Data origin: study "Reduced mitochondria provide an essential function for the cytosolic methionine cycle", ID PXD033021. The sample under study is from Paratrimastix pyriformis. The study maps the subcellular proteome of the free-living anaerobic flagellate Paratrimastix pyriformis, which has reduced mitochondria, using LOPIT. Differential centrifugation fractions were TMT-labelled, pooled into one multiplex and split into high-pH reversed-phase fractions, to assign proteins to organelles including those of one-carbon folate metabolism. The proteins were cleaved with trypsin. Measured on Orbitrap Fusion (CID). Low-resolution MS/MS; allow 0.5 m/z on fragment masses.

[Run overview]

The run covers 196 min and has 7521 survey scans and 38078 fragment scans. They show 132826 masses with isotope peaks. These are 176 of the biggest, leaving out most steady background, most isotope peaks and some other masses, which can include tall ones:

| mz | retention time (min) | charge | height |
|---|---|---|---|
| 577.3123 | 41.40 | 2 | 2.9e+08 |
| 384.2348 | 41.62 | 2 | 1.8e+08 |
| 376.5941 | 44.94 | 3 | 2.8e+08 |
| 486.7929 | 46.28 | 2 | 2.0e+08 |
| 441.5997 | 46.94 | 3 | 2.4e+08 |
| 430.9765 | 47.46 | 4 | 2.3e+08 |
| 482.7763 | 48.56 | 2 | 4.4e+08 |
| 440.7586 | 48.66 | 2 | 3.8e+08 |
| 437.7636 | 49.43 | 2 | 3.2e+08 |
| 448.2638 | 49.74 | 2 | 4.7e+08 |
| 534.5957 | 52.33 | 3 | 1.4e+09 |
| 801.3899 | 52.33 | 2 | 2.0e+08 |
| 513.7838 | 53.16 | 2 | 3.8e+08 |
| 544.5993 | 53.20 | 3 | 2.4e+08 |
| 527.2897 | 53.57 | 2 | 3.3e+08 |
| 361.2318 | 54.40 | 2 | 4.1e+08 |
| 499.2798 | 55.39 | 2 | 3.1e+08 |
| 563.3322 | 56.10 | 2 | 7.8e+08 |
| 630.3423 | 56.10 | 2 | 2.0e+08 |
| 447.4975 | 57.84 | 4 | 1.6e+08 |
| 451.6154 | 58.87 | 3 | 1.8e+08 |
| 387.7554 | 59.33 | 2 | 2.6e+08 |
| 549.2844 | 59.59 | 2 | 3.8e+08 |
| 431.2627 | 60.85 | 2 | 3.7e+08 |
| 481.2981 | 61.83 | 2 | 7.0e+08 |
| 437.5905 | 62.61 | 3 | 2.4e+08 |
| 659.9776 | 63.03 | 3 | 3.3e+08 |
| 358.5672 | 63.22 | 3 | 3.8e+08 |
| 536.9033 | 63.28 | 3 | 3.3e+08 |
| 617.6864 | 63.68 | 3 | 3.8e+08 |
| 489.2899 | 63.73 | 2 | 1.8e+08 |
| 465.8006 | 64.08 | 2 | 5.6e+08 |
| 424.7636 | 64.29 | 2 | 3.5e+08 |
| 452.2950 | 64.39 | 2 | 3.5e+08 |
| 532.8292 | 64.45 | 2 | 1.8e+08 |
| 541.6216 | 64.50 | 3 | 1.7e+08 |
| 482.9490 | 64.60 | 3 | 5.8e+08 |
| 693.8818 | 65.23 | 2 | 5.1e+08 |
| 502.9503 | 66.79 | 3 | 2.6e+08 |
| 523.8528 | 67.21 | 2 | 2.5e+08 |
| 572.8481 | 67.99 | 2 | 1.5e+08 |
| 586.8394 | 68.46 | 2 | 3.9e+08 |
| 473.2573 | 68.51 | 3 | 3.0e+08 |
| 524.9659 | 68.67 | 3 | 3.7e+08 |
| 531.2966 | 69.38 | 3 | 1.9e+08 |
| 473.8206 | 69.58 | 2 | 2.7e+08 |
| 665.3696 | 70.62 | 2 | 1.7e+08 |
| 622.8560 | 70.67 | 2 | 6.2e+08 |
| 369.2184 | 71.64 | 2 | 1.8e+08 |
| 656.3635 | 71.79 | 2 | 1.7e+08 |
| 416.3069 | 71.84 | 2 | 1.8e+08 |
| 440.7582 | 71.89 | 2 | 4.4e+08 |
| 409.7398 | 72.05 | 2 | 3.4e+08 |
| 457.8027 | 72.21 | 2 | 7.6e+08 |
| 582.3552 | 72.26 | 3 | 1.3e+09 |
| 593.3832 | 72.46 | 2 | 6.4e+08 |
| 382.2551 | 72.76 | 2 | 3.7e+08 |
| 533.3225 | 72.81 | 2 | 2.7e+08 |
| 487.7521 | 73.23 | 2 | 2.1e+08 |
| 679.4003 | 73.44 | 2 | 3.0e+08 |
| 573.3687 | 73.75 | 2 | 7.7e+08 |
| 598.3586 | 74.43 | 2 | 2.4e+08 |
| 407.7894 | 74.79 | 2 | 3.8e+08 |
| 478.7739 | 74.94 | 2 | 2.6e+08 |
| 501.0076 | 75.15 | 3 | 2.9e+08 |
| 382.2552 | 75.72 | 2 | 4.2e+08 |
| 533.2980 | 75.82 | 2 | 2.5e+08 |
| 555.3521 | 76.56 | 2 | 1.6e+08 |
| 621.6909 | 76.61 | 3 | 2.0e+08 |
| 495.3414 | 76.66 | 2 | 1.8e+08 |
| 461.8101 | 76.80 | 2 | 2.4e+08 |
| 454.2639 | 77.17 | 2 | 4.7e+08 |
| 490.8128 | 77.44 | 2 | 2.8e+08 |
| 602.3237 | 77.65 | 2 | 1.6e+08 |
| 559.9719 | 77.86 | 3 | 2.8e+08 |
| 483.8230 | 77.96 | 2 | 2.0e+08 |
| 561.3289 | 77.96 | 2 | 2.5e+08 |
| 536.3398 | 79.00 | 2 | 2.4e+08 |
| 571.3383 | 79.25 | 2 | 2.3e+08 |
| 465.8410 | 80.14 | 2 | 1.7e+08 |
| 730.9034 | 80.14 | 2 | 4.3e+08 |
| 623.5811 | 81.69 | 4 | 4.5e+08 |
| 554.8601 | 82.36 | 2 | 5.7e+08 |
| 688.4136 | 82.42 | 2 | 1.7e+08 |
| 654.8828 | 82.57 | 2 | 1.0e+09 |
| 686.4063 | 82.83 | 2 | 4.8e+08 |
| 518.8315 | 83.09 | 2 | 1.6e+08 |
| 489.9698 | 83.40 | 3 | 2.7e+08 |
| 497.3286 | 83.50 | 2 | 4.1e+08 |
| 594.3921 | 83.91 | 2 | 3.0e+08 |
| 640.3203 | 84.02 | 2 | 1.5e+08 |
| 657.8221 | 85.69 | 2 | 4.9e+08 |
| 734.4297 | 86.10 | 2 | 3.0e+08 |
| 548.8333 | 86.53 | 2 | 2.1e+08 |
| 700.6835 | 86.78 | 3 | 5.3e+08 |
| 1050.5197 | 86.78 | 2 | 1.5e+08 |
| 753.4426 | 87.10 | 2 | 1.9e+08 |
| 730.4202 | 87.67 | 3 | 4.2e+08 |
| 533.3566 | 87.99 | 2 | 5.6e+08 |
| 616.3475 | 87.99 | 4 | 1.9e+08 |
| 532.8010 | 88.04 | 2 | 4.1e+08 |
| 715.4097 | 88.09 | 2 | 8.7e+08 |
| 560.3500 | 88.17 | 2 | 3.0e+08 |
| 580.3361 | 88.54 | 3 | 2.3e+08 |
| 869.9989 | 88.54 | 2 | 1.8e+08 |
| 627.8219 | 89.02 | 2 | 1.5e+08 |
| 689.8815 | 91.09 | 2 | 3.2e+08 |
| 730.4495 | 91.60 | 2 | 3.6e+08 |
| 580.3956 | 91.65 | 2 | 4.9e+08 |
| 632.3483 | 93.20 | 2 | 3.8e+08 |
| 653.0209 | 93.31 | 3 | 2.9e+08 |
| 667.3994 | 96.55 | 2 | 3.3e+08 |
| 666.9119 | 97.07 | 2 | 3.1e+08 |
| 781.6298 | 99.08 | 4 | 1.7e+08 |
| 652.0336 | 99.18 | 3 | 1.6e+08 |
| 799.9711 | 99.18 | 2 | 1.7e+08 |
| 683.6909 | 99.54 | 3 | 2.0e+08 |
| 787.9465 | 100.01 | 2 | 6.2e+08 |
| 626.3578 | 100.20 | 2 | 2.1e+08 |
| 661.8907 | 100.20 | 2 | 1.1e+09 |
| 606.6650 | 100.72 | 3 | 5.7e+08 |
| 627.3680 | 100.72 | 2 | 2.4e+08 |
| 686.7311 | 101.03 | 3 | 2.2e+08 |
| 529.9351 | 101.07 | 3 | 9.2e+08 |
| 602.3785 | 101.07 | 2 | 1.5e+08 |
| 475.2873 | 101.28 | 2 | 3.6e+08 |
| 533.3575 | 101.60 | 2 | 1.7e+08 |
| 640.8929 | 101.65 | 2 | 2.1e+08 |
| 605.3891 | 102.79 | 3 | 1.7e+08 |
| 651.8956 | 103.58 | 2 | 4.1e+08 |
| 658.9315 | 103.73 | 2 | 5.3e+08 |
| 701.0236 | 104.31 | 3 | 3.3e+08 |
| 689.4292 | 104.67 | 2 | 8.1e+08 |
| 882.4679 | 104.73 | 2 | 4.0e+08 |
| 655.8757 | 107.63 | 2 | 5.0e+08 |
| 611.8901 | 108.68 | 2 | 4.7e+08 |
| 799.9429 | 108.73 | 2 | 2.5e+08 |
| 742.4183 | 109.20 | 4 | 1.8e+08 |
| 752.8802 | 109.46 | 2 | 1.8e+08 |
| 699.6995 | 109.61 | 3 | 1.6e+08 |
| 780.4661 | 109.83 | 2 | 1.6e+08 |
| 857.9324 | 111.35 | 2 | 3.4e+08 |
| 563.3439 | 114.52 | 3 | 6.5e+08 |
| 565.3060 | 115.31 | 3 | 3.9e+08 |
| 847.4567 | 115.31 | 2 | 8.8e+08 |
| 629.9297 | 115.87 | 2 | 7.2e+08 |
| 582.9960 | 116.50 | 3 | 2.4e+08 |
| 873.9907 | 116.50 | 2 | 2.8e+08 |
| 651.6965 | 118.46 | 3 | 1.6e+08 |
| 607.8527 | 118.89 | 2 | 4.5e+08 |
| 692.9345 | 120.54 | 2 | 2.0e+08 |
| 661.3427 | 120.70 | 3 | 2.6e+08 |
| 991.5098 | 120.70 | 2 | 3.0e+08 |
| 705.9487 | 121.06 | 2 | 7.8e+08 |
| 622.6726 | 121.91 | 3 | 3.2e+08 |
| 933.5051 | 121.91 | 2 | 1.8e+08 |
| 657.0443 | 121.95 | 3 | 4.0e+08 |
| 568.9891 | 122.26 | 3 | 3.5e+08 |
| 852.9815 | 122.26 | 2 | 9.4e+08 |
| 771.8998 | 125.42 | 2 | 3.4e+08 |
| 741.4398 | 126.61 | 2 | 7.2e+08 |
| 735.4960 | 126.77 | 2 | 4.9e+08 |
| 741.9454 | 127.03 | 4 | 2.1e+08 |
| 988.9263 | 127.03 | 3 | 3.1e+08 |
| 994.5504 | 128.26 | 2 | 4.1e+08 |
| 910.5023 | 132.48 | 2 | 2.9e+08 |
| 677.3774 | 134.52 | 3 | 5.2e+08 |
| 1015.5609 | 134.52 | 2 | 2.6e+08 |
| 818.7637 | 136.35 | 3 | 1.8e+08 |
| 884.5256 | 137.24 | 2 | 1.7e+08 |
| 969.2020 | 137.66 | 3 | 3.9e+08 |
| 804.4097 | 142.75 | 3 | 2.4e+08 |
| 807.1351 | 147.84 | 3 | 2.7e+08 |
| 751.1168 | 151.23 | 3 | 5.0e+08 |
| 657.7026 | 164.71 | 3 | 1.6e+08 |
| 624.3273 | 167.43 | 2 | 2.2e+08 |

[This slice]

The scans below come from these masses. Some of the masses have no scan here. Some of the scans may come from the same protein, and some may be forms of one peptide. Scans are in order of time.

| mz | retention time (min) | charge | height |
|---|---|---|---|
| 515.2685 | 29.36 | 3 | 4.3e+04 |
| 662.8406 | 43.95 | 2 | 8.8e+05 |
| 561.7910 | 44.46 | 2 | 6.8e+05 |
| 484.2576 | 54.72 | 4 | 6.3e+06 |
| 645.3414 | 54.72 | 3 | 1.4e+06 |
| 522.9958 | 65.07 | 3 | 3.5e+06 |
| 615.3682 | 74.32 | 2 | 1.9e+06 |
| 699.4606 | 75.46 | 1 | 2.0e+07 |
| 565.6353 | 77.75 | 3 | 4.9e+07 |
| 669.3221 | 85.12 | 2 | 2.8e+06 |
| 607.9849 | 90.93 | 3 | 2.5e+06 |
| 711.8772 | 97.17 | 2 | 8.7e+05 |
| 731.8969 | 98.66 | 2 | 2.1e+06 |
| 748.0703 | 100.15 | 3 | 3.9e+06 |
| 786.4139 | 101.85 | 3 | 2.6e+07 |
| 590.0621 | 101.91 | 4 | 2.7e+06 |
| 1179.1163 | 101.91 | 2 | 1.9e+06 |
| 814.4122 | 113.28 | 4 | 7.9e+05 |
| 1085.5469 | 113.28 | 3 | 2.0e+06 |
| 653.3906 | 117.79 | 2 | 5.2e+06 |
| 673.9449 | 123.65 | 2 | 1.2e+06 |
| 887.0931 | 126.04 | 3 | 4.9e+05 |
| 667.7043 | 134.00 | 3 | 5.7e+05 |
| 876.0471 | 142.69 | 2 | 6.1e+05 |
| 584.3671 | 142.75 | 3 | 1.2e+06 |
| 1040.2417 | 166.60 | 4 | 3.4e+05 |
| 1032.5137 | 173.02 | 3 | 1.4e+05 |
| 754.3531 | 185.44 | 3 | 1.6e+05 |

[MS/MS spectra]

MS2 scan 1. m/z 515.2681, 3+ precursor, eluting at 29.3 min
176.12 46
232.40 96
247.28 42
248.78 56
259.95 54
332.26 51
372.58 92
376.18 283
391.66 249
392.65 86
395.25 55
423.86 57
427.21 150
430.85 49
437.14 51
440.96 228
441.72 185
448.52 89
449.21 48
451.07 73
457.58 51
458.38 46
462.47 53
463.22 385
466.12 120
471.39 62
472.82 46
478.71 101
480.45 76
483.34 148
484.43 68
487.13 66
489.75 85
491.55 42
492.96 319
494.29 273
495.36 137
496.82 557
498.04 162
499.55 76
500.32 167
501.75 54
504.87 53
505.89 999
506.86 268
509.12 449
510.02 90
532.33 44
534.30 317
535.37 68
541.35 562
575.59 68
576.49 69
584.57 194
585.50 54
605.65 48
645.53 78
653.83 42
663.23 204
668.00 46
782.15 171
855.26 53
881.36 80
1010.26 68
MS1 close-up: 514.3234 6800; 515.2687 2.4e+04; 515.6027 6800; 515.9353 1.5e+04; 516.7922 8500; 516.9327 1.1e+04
Peak assignments: 332.26 is y4++, 376.18 is y1, 391.66 is b6++, 440.96 is b7++, 463.22 is y2, 496.82 is b8-H2O++, 505.89 is b8++, 509.12 is p-H2O+++, 534.30 is y3, 535.37 is y3 13C, 541.35 is b9++, 584.57 is b10++, 663.23 is y4, 782.15 is b6, 881.36 is b7, 1010.26 is b8
ID: RHETEEVEASK(+229.16), 0.95
From: Store-operated calcium entry-associated regulatory factor (PAPYR_746, A0ABQ8UUC9)

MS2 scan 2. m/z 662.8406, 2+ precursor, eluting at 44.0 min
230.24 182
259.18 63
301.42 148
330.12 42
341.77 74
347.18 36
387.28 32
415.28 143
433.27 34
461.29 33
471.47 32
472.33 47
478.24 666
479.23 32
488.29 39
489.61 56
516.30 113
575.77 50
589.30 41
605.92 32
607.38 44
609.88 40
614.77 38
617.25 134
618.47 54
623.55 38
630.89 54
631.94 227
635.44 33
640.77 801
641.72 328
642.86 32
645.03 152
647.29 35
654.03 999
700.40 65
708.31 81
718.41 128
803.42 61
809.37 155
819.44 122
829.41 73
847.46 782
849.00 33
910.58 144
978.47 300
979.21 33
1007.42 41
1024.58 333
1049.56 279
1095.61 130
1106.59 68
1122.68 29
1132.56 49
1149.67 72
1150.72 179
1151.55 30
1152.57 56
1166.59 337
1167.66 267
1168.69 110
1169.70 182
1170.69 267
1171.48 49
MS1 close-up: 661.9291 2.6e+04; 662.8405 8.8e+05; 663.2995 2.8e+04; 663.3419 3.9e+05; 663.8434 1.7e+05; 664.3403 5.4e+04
Peak assignments: 259.18 is y2-NH3, 301.42 is b1, 330.12 is y3-NH3, 347.18 is y3, 387.28 is a2, 415.28 is b2, 461.29 is y4-NH3, 478.24 is y4, 479.23 is y4 13C, 488.29 is a3, 516.30 is b3, 607.38 is y5, 617.25 is b4, 654.03 is p-H2O++, 700.40 is b5-H2O, 708.31 is y6, 718.41 is b5, 809.37 is y7, 819.44 is a6, 829.41 is b6-H2O, 847.46 is b6, 910.58 is y8, 978.47 is b7, 1007.42 is y9-NH3, 1024.58 is y9, 1049.56 is b8, 1122.68 is a9, 1132.56 is b9-H2O, 1150.72 is b9, 1151.55 is b9 13C
ID: (+229.16)-ANTTTEMATR, 0.99
From: Multidrug resistance-associated protein (PAPYR_4396, A0ABQ8UQM7)

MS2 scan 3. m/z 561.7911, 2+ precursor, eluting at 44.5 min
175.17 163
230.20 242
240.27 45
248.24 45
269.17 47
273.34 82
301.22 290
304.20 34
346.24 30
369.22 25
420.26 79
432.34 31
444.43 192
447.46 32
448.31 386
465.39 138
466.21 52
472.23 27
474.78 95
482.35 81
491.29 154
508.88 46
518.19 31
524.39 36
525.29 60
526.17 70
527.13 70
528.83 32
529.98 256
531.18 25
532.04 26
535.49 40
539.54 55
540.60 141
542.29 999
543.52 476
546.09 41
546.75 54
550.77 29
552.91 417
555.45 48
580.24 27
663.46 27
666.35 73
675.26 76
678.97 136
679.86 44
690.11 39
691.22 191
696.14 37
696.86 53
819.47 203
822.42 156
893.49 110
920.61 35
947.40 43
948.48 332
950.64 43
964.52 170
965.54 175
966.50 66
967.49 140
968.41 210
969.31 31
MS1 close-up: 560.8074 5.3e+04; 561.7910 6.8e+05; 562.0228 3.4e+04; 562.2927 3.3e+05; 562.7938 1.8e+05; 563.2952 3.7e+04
Peak assignments: 175.17 is y1, 273.34 is a1, 301.22 is b1, 304.20 is y2, 420.26 is a2, 432.34 is y3, 448.31 is b2, 542.29 is y4-H2O, 552.91 is p-H2O++, 675.26 is y5, 819.47 is b5, 822.42 is y6, 948.48 is b6
ID: (+229.16)-AFDQQER, 0.45; or something else, 0.55
From: Multidrug resistance-associated protein (PAPYR_4396, A0ABQ8UQM7), if the peptide is right

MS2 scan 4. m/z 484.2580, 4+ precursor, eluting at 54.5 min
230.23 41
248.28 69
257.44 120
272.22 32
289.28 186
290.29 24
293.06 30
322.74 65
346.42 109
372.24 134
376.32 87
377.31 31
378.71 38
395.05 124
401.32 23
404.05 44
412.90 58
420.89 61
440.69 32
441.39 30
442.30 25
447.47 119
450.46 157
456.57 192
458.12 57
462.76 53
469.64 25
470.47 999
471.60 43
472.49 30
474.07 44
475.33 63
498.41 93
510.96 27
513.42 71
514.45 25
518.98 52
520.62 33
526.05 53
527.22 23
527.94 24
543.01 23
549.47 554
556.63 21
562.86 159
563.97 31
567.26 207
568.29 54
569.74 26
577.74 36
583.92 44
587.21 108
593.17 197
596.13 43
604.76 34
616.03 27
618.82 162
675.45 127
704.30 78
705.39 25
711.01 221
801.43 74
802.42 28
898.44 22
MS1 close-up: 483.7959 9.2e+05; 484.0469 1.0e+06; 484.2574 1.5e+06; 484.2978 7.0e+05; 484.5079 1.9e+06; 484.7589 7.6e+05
Peak assignments: 289.28 is y2, 372.24 is b4++, 470.47 is b6++, 498.41 is y8++ or b2-NH3, 549.47 is b12+++, 567.26 is y4, 568.29 is y4 13C, 675.45 is b10-H2O++, 704.30 is y5, 705.39 is y5 13C, 801.43 is y6, 802.42 is y6 13C, 898.44 is y7
ID: (+229.16)-REEVPVPPPHYDNR, 0.99
From: Store-operated calcium entry-associated regulatory factor (PAPYR_746, A0ABQ8UUC9)

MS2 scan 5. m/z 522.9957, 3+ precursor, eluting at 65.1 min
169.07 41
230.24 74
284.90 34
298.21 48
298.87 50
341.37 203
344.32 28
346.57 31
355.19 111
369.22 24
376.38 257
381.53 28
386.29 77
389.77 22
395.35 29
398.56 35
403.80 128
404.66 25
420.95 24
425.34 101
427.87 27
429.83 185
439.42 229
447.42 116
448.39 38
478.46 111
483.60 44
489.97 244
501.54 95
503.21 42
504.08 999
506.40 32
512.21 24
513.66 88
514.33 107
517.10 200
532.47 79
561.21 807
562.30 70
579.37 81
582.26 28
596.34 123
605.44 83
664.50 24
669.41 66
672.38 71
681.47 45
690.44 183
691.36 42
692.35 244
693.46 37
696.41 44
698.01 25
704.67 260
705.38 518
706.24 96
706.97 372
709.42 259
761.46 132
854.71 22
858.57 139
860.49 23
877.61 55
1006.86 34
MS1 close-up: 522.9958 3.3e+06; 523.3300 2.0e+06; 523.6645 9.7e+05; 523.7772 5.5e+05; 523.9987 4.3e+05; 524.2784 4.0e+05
Peak assignments: 298.87 is b3++, 355.19 is b4++, 376.38 is y1, 381.53 is y6++, 386.29 is b1, 403.80 is b5++, 429.83 is y7++, 439.42 is b6++, 447.42 is y2, 448.39 is y2 13C, 504.08 is b7++, 517.10 is p-H2O+++, 532.47 is b8++, 561.21 is y4 or b9++, 579.37 is b3-NH3, 596.34 is b3 or b10++, 690.44 is y5, 691.36 is y5 13C, 692.35 is b4-NH3, 693.46 is b4-NH3 13C, 709.42 is b4, 761.46 is y6, 858.57 is y7, 877.61 is b6
ID: (+229.16)-RPLLPAEGGAK(+229.16), 0.99
From: Multidrug resistance-associated protein (PAPYR_4396, A0ABQ8UQM7)

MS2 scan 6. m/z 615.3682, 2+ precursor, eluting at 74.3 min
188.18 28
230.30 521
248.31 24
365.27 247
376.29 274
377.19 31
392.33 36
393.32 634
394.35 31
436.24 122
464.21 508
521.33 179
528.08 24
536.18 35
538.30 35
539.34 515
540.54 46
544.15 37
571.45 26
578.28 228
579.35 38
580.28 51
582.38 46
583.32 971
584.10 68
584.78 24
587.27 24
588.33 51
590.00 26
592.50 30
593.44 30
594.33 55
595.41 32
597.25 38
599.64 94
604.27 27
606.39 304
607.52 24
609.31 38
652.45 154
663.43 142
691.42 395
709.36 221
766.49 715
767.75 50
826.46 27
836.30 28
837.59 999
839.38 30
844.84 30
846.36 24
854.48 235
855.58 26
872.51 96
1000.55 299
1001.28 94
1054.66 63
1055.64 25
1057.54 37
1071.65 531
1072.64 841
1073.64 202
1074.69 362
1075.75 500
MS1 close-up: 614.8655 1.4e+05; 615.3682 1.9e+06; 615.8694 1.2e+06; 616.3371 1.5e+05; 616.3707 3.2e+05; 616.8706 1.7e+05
Peak assignments: 365.27 is a1, 376.29 is y1, 377.19 is y1 13C, 393.32 is b1, 394.35 is b1 13C, 436.24 is a2, 464.21 is b2, 521.33 is b3, 539.34 is y2, 578.28 is b4, 579.35 is b4 13C, 606.39 is p-H2O++, 652.45 is y3, 663.43 is a5, 691.42 is b5, 709.36 is y4, 766.49 is y5, 826.46 is a6, 837.59 is y6, 854.48 is b6, 855.58 is b6 13C
ID: (+229.16)-YAGGIYK(+229.16), 0.99
From: Gut-specific cysteine proteinase (PAPYR_6315, A0ABQ8UFJ1)

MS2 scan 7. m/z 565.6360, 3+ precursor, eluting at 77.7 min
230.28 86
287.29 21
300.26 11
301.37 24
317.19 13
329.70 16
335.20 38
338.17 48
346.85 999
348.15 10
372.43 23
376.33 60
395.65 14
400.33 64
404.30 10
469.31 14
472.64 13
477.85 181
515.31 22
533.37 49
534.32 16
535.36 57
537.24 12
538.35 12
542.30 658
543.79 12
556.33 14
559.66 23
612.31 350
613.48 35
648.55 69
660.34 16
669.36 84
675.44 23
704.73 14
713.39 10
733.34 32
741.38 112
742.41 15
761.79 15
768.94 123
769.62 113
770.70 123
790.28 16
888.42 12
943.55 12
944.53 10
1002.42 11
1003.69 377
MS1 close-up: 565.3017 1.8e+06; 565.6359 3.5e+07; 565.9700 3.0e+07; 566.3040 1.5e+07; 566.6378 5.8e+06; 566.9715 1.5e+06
Peak assignments: 287.29 is b1, 346.85 is y3++, 372.43 is a2, 376.33 is y1, 400.33 is b2, 477.85 is y5++, 515.31 is y2-NH3, 533.37 is y6-H2O++, 542.30 is y6++, 612.31 is b4, 613.48 is b4 13C, 648.55 is y8++, 675.44 is y3-NH3, 741.38 is b5, 742.41 is b5 13C, 1003.69 is b7
ID: (+229.16)-GLPDEFDC(+57.02)RK(+229.16), 0.99
From: Gut-specific cysteine proteinase (PAPYR_6315, A0ABQ8UFJ1)

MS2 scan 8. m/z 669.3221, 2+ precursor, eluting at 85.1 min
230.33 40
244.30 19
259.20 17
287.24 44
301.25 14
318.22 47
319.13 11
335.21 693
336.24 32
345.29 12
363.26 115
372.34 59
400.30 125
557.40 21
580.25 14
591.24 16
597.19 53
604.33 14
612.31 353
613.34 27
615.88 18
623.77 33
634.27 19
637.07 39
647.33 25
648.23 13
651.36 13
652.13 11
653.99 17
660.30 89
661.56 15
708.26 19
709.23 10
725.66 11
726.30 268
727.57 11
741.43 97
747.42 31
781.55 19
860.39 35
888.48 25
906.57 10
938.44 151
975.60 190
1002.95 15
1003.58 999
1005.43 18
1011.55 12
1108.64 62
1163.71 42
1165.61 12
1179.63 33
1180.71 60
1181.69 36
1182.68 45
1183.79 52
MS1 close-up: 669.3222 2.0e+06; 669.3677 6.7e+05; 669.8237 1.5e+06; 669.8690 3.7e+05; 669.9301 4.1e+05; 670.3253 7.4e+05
Relative to scan 7, this peptide measures about 357.26 Da lighter. Recurring here: scan 7's b1, b2, b4, b5 and b7.
Peak assignments: 287.24 is b1, 318.22 is y2-NH3, 335.21 is y2, 372.34 is a2, 400.30 is b2, 597.19 is y4, 612.31 is b4, 613.34 is b4 13C, 660.30 is p-H2O++, 726.30 is y5, 741.43 is b5, 888.48 is b6, 938.44 is y7, 975.60 is a7, 1003.58 is b7, 1163.71 is b8
ID: (+229.16)-GLPDEFDC(+57.02)R, 0.99
From: Gut-specific cysteine proteinase (PAPYR_6315, A0ABQ8UFJ1)

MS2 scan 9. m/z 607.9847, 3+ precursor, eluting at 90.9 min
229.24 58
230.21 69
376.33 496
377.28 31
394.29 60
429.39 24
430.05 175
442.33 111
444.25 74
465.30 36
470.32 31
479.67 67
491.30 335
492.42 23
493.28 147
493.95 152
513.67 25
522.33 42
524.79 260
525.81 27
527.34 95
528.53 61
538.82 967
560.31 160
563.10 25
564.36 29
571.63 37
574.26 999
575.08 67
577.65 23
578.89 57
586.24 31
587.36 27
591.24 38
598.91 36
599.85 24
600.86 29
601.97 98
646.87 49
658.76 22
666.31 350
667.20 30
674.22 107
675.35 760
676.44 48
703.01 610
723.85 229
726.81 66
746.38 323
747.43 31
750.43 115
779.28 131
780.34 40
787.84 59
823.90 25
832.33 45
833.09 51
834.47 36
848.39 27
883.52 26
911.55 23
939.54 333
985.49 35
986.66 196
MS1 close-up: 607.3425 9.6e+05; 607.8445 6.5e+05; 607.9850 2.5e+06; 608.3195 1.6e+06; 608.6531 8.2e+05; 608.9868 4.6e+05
Peak assignments: 376.33 is y1, 442.33 is y6++, 491.30 is y2, 492.42 is y2 13C, 522.33 is y7++, 538.82 is b6++, 574.26 is b7++, 578.89 is y8++, 601.97 is p-H2O+++, 666.31 is b3 or b9++, 675.35 is y4, 676.44 is y4 13C, 723.85 is b10++ or y10++, 746.38 is y5, 747.43 is y5 13C, 779.28 is b4, 780.34 is b4 13C, 883.52 is y6, 939.54 is b5
ID: (+229.16)-FC(+57.02)EIC(+57.02)HAALDK(+229.16), 0.99
From: Multidrug resistance-associated protein (PAPYR_4396, A0ABQ8UQM7)

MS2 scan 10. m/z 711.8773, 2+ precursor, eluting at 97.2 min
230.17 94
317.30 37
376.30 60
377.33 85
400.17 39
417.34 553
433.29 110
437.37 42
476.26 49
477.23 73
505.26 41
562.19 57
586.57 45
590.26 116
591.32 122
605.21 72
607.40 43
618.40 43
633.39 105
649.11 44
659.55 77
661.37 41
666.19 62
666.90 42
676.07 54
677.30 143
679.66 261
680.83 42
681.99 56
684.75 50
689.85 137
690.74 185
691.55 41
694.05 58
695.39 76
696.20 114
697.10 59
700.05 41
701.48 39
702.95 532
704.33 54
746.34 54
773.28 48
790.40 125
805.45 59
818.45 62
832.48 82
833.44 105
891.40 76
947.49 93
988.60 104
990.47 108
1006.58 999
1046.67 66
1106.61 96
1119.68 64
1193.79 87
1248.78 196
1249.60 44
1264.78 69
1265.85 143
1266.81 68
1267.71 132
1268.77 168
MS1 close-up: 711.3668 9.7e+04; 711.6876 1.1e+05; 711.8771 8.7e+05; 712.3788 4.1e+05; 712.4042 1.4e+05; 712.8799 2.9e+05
Peak assignments: 317.30 is b1, 417.34 is y3, 477.23 is b2, 590.26 is b3, 633.39 is y5, 659.55 is b4-H2O, 677.30 is b4, 702.95 is p-H2O++, 746.34 is y6, 790.40 is b5, 833.44 is y7, 891.40 is b6, 988.60 is b7-H2O, 1006.58 is b7, 1106.61 is y9, 1119.68 is b8, 1248.78 is b9, 1249.60 is b9 13C
ID: (+229.16)-SC(+57.02)LSLTDLER, 0.99
From: Uncharacterized protein (PAPYR_5870, A0ABQ8UGV5)

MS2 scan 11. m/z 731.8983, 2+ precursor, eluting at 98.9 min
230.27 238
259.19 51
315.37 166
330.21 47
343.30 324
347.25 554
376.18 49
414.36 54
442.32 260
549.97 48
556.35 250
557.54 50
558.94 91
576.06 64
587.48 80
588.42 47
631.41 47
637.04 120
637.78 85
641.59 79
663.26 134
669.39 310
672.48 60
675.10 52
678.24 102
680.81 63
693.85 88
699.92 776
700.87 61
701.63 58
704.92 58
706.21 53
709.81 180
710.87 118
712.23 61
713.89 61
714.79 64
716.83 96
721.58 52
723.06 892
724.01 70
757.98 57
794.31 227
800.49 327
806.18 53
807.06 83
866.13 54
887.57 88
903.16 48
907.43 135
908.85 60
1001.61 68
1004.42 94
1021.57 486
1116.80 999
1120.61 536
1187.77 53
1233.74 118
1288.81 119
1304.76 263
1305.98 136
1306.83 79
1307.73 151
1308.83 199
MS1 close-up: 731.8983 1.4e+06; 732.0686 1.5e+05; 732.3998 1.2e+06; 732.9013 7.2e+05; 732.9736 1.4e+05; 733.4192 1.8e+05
Peak assignments: 259.19 is y2-NH3, 315.37 is a1, 330.21 is y3-NH3, 343.30 is b1, 347.25 is y3, 414.36 is a2, 442.32 is b2, 556.35 is b3, 557.54 is b3 13C, 641.59 is a4, 663.26 is y6, 669.39 is b4, 723.06 is p-H2O++, 794.31 is y7, 800.49 is b5, 887.57 is b6, 907.43 is y8, 1001.61 is b7, 1004.42 is y9-NH3, 1021.57 is y9, 1120.61 is y10, 1187.77 is b9, 1288.81 is b10
ID: (+229.16)-LVNLMSNDATR, 0.99
From: Multidrug resistance-associated protein (PAPYR_4396, A0ABQ8UQM7)

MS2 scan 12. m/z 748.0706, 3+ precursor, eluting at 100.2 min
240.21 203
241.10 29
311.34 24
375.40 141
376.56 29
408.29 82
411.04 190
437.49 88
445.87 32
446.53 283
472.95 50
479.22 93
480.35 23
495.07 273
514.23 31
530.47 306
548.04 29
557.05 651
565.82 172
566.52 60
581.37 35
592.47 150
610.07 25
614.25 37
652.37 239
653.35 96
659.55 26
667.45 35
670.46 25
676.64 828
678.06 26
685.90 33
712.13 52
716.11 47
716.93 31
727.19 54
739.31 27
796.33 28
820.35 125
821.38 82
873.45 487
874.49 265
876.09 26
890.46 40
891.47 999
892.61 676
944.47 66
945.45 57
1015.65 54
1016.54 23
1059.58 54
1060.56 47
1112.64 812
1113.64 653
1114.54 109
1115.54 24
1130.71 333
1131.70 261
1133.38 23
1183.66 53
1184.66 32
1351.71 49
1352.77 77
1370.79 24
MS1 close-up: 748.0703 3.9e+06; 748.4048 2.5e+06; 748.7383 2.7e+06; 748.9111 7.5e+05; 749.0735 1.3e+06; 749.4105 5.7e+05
Peak assignments: 375.40 is b5++, 446.53 is b7++, 472.95 is y8++, 495.07 is b8++, 514.23 is y4, 530.47 is b9++, 557.05 is y10++ or b10-H2O++, 565.82 is b10++, 581.37 is b3, 592.47 is y11++, 614.25 is b11++, 652.37 is b4, 653.35 is b4 13C, 667.45 is y13-H2O++, 676.64 is y13++, 712.13 is y14++, 820.35 is b6, 821.38 is b6 13C, 873.45 is y7, 874.49 is y7 13C, 891.47 is b7, 892.61 is b7 13C, 944.47 is y8, 1015.65 is y9, 1016.54 is y9 13C, 1059.58 is b9, 1112.64 is y10, 1113.64 is y10 13C, 1130.71 is b10, 1131.70 is b10 13C, 1183.66 is y11, 1184.66 is y11 13C
ID: (+229.16)-GFFAPAAPAAPAAPVYTHTR, 0.99
From: Store-operated calcium entry-associated regulatory factor (PAPYR_746, A0ABQ8UUC9)

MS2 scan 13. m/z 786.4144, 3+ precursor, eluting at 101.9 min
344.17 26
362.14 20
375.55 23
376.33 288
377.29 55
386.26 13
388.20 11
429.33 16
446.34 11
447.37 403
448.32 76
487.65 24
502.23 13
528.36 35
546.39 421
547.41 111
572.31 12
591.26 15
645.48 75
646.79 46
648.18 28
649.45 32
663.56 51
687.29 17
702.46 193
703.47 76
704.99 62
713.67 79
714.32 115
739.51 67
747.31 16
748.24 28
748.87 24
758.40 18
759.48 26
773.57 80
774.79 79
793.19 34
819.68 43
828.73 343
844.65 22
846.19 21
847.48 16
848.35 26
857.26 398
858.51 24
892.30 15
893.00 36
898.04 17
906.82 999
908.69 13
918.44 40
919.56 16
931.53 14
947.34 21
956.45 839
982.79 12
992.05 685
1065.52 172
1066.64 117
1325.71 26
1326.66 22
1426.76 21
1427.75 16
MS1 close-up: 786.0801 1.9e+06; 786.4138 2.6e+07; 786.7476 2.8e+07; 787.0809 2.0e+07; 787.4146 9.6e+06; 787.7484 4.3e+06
Peak assignments: 376.33 is y1, 377.29 is y1 13C, 447.37 is y2, 448.32 is y2 13C, 528.36 is y3-H2O, 546.39 is y3, 547.41 is y3 13C, 645.48 is y4, 646.79 is y11++, 663.56 is b10++, 702.46 is y5, 703.47 is y5 13C, 704.99 is b11-H2O++, 714.32 is b11++, 773.57 is y6, 828.73 is b14++, 844.65 is y7, 857.26 is b15++, 906.82 is b16++, 918.44 is b7, 919.56 is b7 13C, 956.45 is b17++, 1065.52 is b8, 1066.64 is b8 13C, 1325.71 is b10, 1326.66 is b10 13C, 1426.76 is b11, 1427.75 is b11 13C
ID: (+229.16)-GLATDAC(+57.02)M(+15.99)PYTSAAGVVAK(+229.16), 0.99
From: Gut-specific cysteine proteinase (PAPYR_6315, A0ABQ8UFJ1)

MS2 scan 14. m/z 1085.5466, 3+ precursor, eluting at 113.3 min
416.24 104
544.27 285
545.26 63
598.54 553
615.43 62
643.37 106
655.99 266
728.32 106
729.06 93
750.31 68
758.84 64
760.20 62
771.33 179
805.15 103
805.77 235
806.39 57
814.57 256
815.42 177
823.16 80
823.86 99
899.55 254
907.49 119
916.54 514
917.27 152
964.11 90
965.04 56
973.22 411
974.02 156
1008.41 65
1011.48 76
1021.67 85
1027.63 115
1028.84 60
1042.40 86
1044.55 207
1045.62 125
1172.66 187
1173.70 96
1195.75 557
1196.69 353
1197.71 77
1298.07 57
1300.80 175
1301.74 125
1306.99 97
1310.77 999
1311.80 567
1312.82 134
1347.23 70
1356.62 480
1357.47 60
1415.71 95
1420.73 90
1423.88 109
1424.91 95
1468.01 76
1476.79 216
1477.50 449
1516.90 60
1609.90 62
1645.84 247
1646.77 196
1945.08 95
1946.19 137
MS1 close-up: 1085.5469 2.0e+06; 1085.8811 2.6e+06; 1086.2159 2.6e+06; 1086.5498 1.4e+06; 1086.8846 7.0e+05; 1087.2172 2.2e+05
Peak assignments: 416.24 is y4, 544.27 is y5, 545.26 is y5 13C, 598.54 is y11++, 615.43 is b10++, 643.37 is y6, 655.99 is y12++, 728.32 is b5, 758.84 is b13++, 771.33 is y7, 805.77 is y14++, 814.57 is b14-H2O++, 823.86 is b14++, 899.55 is y8, 907.49 is b15-H2O++, 916.54 is b7 or b15++, 964.11 is b16-H2O++, 973.22 is b16++, 1021.67 is b17-H2O++, 1027.63 is y9, 1042.40 is y19++, 1044.55 is b8, 1045.62 is b8 13C, 1172.66 is b9, 1173.70 is b9 13C, 1195.75 is y11, 1196.69 is y11 13C, 1300.80 is b11, 1301.74 is b11 13C, 1306.99 is b22++, 1310.77 is y12, 1311.80 is y12 13C, 1347.23 is b23-H2O++, 1356.62 is b23++, 1415.71 is b12, 1423.88 is y13, 1424.91 is y13 13C, 1468.01 is b25-H2O++, 1476.79 is b25++, 1516.90 is b13, 1609.90 is y14, 1645.84 is b14, 1646.77 is b14 13C, 1945.08 is b16, 1946.19 is b16 13C
ID: (+229.16)-VAAQESTQQGADTEWIDPAQQQVQLGAR, 0.99
From: Uncharacterized protein (PAPYR_5870, A0ABQ8UGV5)

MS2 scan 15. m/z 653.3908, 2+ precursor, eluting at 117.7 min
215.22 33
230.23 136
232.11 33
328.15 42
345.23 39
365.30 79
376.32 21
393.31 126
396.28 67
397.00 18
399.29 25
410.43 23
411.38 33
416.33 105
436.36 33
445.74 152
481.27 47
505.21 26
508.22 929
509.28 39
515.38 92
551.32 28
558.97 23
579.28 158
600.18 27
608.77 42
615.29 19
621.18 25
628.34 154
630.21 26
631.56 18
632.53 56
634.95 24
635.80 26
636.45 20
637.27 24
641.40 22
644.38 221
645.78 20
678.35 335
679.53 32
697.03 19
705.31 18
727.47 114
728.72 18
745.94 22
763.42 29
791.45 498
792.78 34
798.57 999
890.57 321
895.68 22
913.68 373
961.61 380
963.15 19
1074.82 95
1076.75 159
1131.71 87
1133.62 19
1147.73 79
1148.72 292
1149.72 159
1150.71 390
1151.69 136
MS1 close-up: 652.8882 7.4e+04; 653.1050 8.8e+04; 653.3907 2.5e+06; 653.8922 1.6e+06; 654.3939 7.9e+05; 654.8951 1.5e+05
Peak assignments: 215.22 is y2-NH3, 232.11 is y2, 328.15 is y3-NH3, 345.23 is y3, 396.28 is b2-H2O, 399.29 is y4-NH3, 416.33 is y4, 515.38 is y5, 628.34 is b4, 644.38 is p-H2O++, 678.35 is y6, 679.53 is y6 13C, 791.45 is b5, 890.57 is b6, 961.61 is b7, 1074.82 is b8, 1131.71 is b9
ID: (+229.16)-LADVYVAIGR, 0.99
From: Multidrug resistance-associated protein (PAPYR_4396, A0ABQ8UQM7)

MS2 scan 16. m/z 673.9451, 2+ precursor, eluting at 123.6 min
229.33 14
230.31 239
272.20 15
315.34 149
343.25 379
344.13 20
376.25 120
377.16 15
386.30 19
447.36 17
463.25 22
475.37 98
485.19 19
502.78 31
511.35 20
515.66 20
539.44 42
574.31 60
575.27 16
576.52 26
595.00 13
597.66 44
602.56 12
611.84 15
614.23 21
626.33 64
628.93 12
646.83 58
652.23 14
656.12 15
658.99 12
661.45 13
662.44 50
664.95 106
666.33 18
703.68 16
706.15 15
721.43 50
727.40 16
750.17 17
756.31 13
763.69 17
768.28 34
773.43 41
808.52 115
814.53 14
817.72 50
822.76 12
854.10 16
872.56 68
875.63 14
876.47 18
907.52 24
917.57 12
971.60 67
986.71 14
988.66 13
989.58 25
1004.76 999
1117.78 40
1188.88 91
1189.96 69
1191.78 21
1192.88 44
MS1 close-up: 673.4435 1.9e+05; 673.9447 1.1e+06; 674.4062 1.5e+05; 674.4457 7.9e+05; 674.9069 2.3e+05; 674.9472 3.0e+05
Peak assignments: 315.34 is a1, 343.25 is b1, 376.25 is y1, 377.16 is y1 13C, 475.37 is y2, 502.78 is y7++, 539.44 is b3, 574.31 is y3, 575.27 is y3 13C, 626.33 is b4, 664.95 is p-H2O++, 721.43 is y4, 773.43 is b5, 808.52 is y5, 872.56 is b6, 907.52 is y6, 971.60 is b7, 1004.76 is y7
ID: (+229.16)-LPVSFVVK(+229.16), 0.99
From: Uncharacterized protein (PAPYR_8206, A0ABQ8UGW3)

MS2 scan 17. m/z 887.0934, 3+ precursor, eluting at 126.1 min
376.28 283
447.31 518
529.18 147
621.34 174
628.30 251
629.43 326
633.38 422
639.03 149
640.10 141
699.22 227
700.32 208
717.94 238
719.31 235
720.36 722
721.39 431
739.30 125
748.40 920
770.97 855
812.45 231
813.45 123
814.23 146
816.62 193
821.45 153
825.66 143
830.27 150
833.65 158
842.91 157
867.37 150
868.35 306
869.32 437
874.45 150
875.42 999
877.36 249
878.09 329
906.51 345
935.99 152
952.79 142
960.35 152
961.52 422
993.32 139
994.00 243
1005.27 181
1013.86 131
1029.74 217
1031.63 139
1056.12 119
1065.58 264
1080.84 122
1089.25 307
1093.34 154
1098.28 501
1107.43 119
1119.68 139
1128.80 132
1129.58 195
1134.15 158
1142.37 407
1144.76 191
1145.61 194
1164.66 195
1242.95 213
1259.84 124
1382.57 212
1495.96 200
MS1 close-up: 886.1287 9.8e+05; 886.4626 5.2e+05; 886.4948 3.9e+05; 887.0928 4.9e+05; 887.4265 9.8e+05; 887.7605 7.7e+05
Peak assignments: 376.28 is y1, 447.31 is y2, 621.34 is b3, 633.38 is y3, 720.36 is y4, 721.39 is y4 13C, 739.30 is b12-H2O++, 748.40 is b12++, 868.35 is b15-H2O++, 877.36 is b15++, 906.51 is y5, 961.52 is b16-H2O++, 1013.86 is b17++, 1098.28 is b18-H2O++, 1107.43 is y7 or b18++, 1142.37 is b19++, 1164.66 is y8, 1382.57 is b11
ID: (+229.16)-DYLDSGC(+57.02)NGGNLGNSWSWAK(+229.16), 0.99
From: Gut-specific cysteine proteinase (PAPYR_6315, A0ABQ8UFJ1)

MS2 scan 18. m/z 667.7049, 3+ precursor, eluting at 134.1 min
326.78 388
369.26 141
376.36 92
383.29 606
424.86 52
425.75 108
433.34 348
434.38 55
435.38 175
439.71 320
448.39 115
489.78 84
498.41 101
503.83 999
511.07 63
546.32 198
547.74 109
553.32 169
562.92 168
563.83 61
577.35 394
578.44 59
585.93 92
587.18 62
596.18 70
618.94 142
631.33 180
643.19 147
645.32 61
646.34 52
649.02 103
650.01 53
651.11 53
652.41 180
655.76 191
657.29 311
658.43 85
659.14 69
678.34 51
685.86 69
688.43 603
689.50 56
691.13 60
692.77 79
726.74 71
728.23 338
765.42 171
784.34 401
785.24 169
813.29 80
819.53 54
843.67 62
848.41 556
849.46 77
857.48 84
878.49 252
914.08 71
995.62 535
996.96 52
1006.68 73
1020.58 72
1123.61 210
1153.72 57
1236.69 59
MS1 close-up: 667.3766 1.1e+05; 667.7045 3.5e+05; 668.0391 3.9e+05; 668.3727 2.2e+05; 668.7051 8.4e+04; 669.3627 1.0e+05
Peak assignments: 326.78 is b4++, 383.29 is b5++, 424.86 is y7++, 435.38 is y3, 439.71 is b6++, 498.41 is y8++, 503.83 is b7++, 577.35 is b8++, 618.94 is y10++, 631.33 is y5, 652.41 is b4, 657.29 is b9++, 685.86 is b10++, 688.43 is y6, 689.50 is y6 13C, 765.42 is b5, 784.34 is b12++, 848.41 is y7, 849.46 is y7 13C, 857.48 is b13++, 878.49 is b6, 914.08 is b14++, 995.62 is y8, 1006.68 is b7, 1123.61 is y9, 1153.72 is b8, 1236.69 is y10
ID: (+229.16)-LGHDLLQFC(+57.02)GPVFLR, 0.99
From: Multidrug resistance-associated protein (PAPYR_4396, A0ABQ8UQM7)

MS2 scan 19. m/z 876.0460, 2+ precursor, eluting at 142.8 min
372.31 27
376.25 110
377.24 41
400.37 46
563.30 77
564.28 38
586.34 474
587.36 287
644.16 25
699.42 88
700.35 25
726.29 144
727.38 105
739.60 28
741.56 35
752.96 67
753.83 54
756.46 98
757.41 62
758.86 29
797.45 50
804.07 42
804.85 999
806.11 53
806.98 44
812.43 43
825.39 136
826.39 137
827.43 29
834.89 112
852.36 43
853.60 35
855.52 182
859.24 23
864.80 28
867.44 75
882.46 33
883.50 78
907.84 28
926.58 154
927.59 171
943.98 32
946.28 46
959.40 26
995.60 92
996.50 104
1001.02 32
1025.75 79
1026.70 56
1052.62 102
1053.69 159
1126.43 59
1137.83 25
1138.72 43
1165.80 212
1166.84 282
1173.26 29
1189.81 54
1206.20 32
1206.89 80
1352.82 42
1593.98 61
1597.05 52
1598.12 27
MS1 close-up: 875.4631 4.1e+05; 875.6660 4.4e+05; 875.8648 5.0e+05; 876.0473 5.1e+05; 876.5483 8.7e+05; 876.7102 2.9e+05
Peak assignments: 372.31 is a2, 376.25 is y1, 400.37 is b2, 563.30 is b3, 564.28 is b3 13C, 586.34 is y3, 699.42 is y4, 700.35 is y4 13C, 726.29 is b4, 756.46 is y5, 757.41 is y5 13C, 797.45 is a5, 825.39 is b5, 882.46 is b6, 926.58 is y7, 995.60 is b7, 1025.75 is y8, 1026.70 is y8 13C, 1052.62 is b8, 1165.80 is b9
ID: (+229.16)-GLYYVGLGIPLK(+229.16), 0.99
From: Multidrug resistance-associated protein (PAPYR_4396, A0ABQ8UQM7)

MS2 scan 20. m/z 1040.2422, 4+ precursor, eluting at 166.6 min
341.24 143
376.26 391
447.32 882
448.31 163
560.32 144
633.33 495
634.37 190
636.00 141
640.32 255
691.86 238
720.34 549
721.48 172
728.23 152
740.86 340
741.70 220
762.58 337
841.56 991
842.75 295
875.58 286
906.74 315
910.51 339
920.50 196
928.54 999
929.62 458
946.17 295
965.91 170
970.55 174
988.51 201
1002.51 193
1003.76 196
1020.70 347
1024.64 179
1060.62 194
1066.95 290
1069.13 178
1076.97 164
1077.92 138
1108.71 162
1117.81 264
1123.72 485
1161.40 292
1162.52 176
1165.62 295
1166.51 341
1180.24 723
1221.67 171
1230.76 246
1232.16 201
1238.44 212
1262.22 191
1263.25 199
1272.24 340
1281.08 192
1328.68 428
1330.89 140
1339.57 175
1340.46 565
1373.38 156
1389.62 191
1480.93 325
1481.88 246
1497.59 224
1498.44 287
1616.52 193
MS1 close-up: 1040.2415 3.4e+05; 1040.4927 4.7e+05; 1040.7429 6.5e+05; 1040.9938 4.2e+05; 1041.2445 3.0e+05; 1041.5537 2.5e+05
Relative to scan 17, the neutral mass is about 1498.68 Da heavier. The peaks in common include that scan's y1, y2, y3, y4 and y5. Shifted by that mass, divided by the ion's charge: scan 17's b12++ to 1497.59 (b26++ here).
Peak assignments: 376.26 is y1, 447.32 is y2, 448.31 is y2 13C, 633.33 is y3, 634.37 is y3 13C, 720.34 is y4, 721.48 is y4 13C, 728.23 is b5, 841.56 is b6, 842.75 is b6 13C, 906.74 is y5, 910.51 is b7-H2O, 928.54 is b7, 929.62 is b7 13C, 1020.70 is y17++, 1076.97 is y18++, 1108.71 is y7 or b18-H2O++, 1117.81 is b18++, 1161.40 is b19++, 1165.62 is y8, 1339.57 is y22++, 1480.93 is b12, 1481.88 is b12 13C, 1497.59 is b26++
ID: (+229.16)-C(+57.02)PAGLLSPQDLVSC(+57.02)DYLDSGC(+57.02)NGGNLGN(+0.98)SWSWAK(+229.16), 0.70; or (+229.16)-C(+57.02)PAGLLSPQDLVSC(+57.02)DYLDSGC(+57.02)N(+0.98)GGNLGNSWSWAK(+229.16), 0.15; or something else, 0.15
These differ only in where the modification sits.
From: Gut-specific cysteine proteinase (PAPYR_6315, A0ABQ8UFJ1), if the peptide is right

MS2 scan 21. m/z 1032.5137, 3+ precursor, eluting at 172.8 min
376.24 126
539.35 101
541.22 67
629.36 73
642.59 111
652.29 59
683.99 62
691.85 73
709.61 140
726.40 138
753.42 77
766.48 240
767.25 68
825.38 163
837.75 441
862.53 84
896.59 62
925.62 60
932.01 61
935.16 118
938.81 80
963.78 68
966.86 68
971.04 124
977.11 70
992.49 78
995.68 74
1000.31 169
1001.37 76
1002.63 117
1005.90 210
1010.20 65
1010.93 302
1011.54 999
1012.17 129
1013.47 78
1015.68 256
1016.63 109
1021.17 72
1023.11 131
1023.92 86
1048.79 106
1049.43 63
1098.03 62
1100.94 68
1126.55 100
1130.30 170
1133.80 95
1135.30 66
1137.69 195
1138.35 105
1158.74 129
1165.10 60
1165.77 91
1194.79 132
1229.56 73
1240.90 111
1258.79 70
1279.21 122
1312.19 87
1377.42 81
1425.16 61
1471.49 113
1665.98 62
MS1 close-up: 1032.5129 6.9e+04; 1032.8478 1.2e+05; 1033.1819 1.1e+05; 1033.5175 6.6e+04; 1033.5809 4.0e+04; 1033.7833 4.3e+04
Relative to scan 6, this peptide measures about 1865.80 Da heavier. The peaks in common include scan 6's y1, y2, y3, y4, y5 and y6.
Peak assignments: 376.24 is y1, 539.35 is y2, 652.29 is y3, 709.61 is y4, 726.40 is b5, 766.48 is y5, 825.38 is b6, 837.75 is y6, 896.59 is b7, 971.04 is b15-H2O++, 1015.68 is a8, 1048.79 is b16++, 1130.30 is b17++, 1137.69 is y8, 1158.74 is b9, 1165.77 is b18++, 1279.21 is b21++
ID: (+229.16)-NGPVEVAFDVYEDFM(+15.99)HYAGGIYK(+229.16), 0.99
From: Gut-specific cysteine proteinase (PAPYR_6315, A0ABQ8UFJ1)

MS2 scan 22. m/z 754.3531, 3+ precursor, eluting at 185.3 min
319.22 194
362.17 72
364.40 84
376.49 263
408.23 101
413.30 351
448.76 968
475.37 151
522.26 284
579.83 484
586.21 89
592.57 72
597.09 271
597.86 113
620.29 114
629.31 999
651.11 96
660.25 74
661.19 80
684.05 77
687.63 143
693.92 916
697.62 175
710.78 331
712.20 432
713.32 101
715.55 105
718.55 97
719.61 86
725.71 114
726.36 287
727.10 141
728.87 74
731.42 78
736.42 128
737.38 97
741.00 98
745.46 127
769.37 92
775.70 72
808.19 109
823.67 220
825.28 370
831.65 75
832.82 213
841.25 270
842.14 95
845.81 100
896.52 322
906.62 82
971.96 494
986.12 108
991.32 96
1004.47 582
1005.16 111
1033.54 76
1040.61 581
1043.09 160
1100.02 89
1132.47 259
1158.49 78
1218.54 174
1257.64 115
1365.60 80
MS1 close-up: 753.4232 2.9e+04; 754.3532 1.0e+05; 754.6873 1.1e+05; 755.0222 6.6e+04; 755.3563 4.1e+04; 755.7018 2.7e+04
Relative to scan 21, the neutral mass is about 834.48 Da lighter. The peaks in common include that scan's b5, b6, b7 and b9.
Peak assignments: 319.22 is y2, 413.30 is b6++, 448.76 is b7++, 522.26 is b8++, 579.83 is b9++, 597.09 is y4, 620.29 is b10-H2O++, 629.31 is b10++, 710.78 is b11++, 712.20 is y5, 713.32 is y5 13C, 718.55 is y11++, 726.36 is b5, 775.70 is b12++, 825.28 is b6, 832.82 is y13++ or b13++, 841.25 is y6, 842.14 is y6 13C, 896.52 is b7, 906.62 is b14++, 971.96 is b15++, 1004.47 is y7, 1040.61 is b16++, 1158.49 is b9, 1218.54 is y9, 1257.64 is b10, 1365.60 is y10
ID: (+229.16)-NGPVEVAFDVYEDFMHY, 0.99
From: Gut-specific cysteine proteinase (PAPYR_6315, A0ABQ8UFJ1)

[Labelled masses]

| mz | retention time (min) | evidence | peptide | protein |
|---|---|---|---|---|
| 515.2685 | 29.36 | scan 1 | RHETEEVEASK(+229.16) | Store-operated calcium entry-associated regulatory factor (A0ABQ8UUC9) |
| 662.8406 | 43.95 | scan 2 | (+229.16)-ANTTTEMATR | Multidrug resistance-associated protein (A0ABQ8UQM7) |
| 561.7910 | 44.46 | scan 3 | (+229.16)-AFDQQER (only a guess) | Multidrug resistance-associated protein (A0ABQ8UQM7), if the peptide is right |
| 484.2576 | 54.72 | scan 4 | (+229.16)-REEVPVPPPHYDNR | Store-operated calcium entry-associated regulatory factor (A0ABQ8UUC9) |
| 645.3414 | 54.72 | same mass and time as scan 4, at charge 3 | (+229.16)-REEVPVPPPHYDNR | Store-operated calcium entry-associated regulatory factor (A0ABQ8UUC9) |
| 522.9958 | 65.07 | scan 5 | (+229.16)-RPLLPAEGGAK(+229.16) | Multidrug resistance-associated protein (A0ABQ8UQM7) |
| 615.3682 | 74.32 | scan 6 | (+229.16)-YAGGIYK(+229.16) | Gut-specific cysteine proteinase (A0ABQ8UFJ1) |
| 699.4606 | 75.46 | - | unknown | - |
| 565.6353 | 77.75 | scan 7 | (+229.16)-GLPDEFDC(+57.02)RK(+229.16) | Gut-specific cysteine proteinase (A0ABQ8UFJ1) |
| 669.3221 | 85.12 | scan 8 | (+229.16)-GLPDEFDC(+57.02)R | Gut-specific cysteine proteinase (A0ABQ8UFJ1) |
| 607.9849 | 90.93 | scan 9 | (+229.16)-FC(+57.02)EIC(+57.02)HAALDK(+229.16) | Multidrug resistance-associated protein (A0ABQ8UQM7) |
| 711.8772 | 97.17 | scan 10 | (+229.16)-SC(+57.02)LSLTDLER | Uncharacterized protein (A0ABQ8UGV5) |
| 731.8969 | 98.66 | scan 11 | (+229.16)-LVNLMSNDATR | Multidrug resistance-associated protein (A0ABQ8UQM7) |
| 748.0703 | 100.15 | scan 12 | (+229.16)-GFFAPAAPAAPAAPVYTHTR | Store-operated calcium entry-associated regulatory factor (A0ABQ8UUC9) |
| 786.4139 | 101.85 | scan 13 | (+229.16)-GLATDAC(+57.02)M(+15.99)PYTSAAGVVAK(+229.16) | Gut-specific cysteine proteinase (A0ABQ8UFJ1) |
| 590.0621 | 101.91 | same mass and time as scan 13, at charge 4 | (+229.16)-GLATDAC(+57.02)M(+15.99)PYTSAAGVVAK(+229.16) | Gut-specific cysteine proteinase (A0ABQ8UFJ1) |
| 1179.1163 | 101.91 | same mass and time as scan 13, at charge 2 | (+229.16)-GLATDAC(+57.02)M(+15.99)PYTSAAGVVAK(+229.16) | Gut-specific cysteine proteinase (A0ABQ8UFJ1) |
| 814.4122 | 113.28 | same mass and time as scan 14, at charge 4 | (+229.16)-VAAQESTQQGADTEWIDPAQQQVQLGAR | Uncharacterized protein (A0ABQ8UGV5) |
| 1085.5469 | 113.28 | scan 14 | (+229.16)-VAAQESTQQGADTEWIDPAQQQVQLGAR | Uncharacterized protein (A0ABQ8UGV5) |
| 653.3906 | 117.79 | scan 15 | (+229.16)-LADVYVAIGR | Multidrug resistance-associated protein (A0ABQ8UQM7) |
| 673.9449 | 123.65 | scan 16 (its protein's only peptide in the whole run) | (+229.16)-LPVSFVVK(+229.16) | Uncharacterized protein (A0ABQ8UGW3) (rests on one peptide) |
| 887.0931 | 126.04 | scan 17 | (+229.16)-DYLDSGC(+57.02)NGGNLGNSWSWAK(+229.16) | Gut-specific cysteine proteinase (A0ABQ8UFJ1) |
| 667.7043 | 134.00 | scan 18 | (+229.16)-LGHDLLQFC(+57.02)GPVFLR | Multidrug resistance-associated protein (A0ABQ8UQM7) |
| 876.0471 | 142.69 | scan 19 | (+229.16)-GLYYVGLGIPLK(+229.16) | Multidrug resistance-associated protein (A0ABQ8UQM7) |
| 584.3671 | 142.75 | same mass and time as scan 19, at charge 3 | (+229.16)-GLYYVGLGIPLK(+229.16) | Multidrug resistance-associated protein (A0ABQ8UQM7) |
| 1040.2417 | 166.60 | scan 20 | (+229.16)-C(+57.02)PAGLLSPQDLVSC(+57.02)DYLDSGC(+57.02)NGGNLGN(+0.98)SWSWAK(+229.16) (uncertain) | Gut-specific cysteine proteinase (A0ABQ8UFJ1), if the peptide is right |
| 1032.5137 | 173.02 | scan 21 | (+229.16)-NGPVEVAFDVYEDFM(+15.99)HYAGGIYK(+229.16) | Gut-specific cysteine proteinase (A0ABQ8UFJ1) |
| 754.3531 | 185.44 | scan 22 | (+229.16)-NGPVEVAFDVYEDFMHY | Gut-specific cysteine proteinase (A0ABQ8UFJ1) |

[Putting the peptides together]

- Scans 1, 4 and 12: 3 peptides of Store-operated calcium entry-associated regulatory factor (PAPYR_746, A0ABQ8UUC9). These scans cover residues 144-154, 162-175 and 301-320 of its 345 residues.
- Scans 2, 5, 9, 11, 15, 18 and 19: 7 peptides of Multidrug resistance-associated protein (PAPYR_4396, A0ABQ8UQM7). These scans cover residues 81-107, 182-192, 364-373, 469-478, 758-768 and 1104-1114 of its 1485 residues. Scan 3 may belong here too.
- Scans 6, 7, 8, 13, 17, 21 and 22: 7 peptides of Gut-specific cysteine proteinase (PAPYR_6315, A0ABQ8UFJ1). These scans cover residues 72-81, 131-150, 153-171 and 205-227 of its 291 residues. Scan 20 may belong here too.
- Scans 10 and 14: 2 peptides of Uncharacterized protein (PAPYR_5870, A0ABQ8UGV5). These scans cover residues 67-104 of its 256 residues.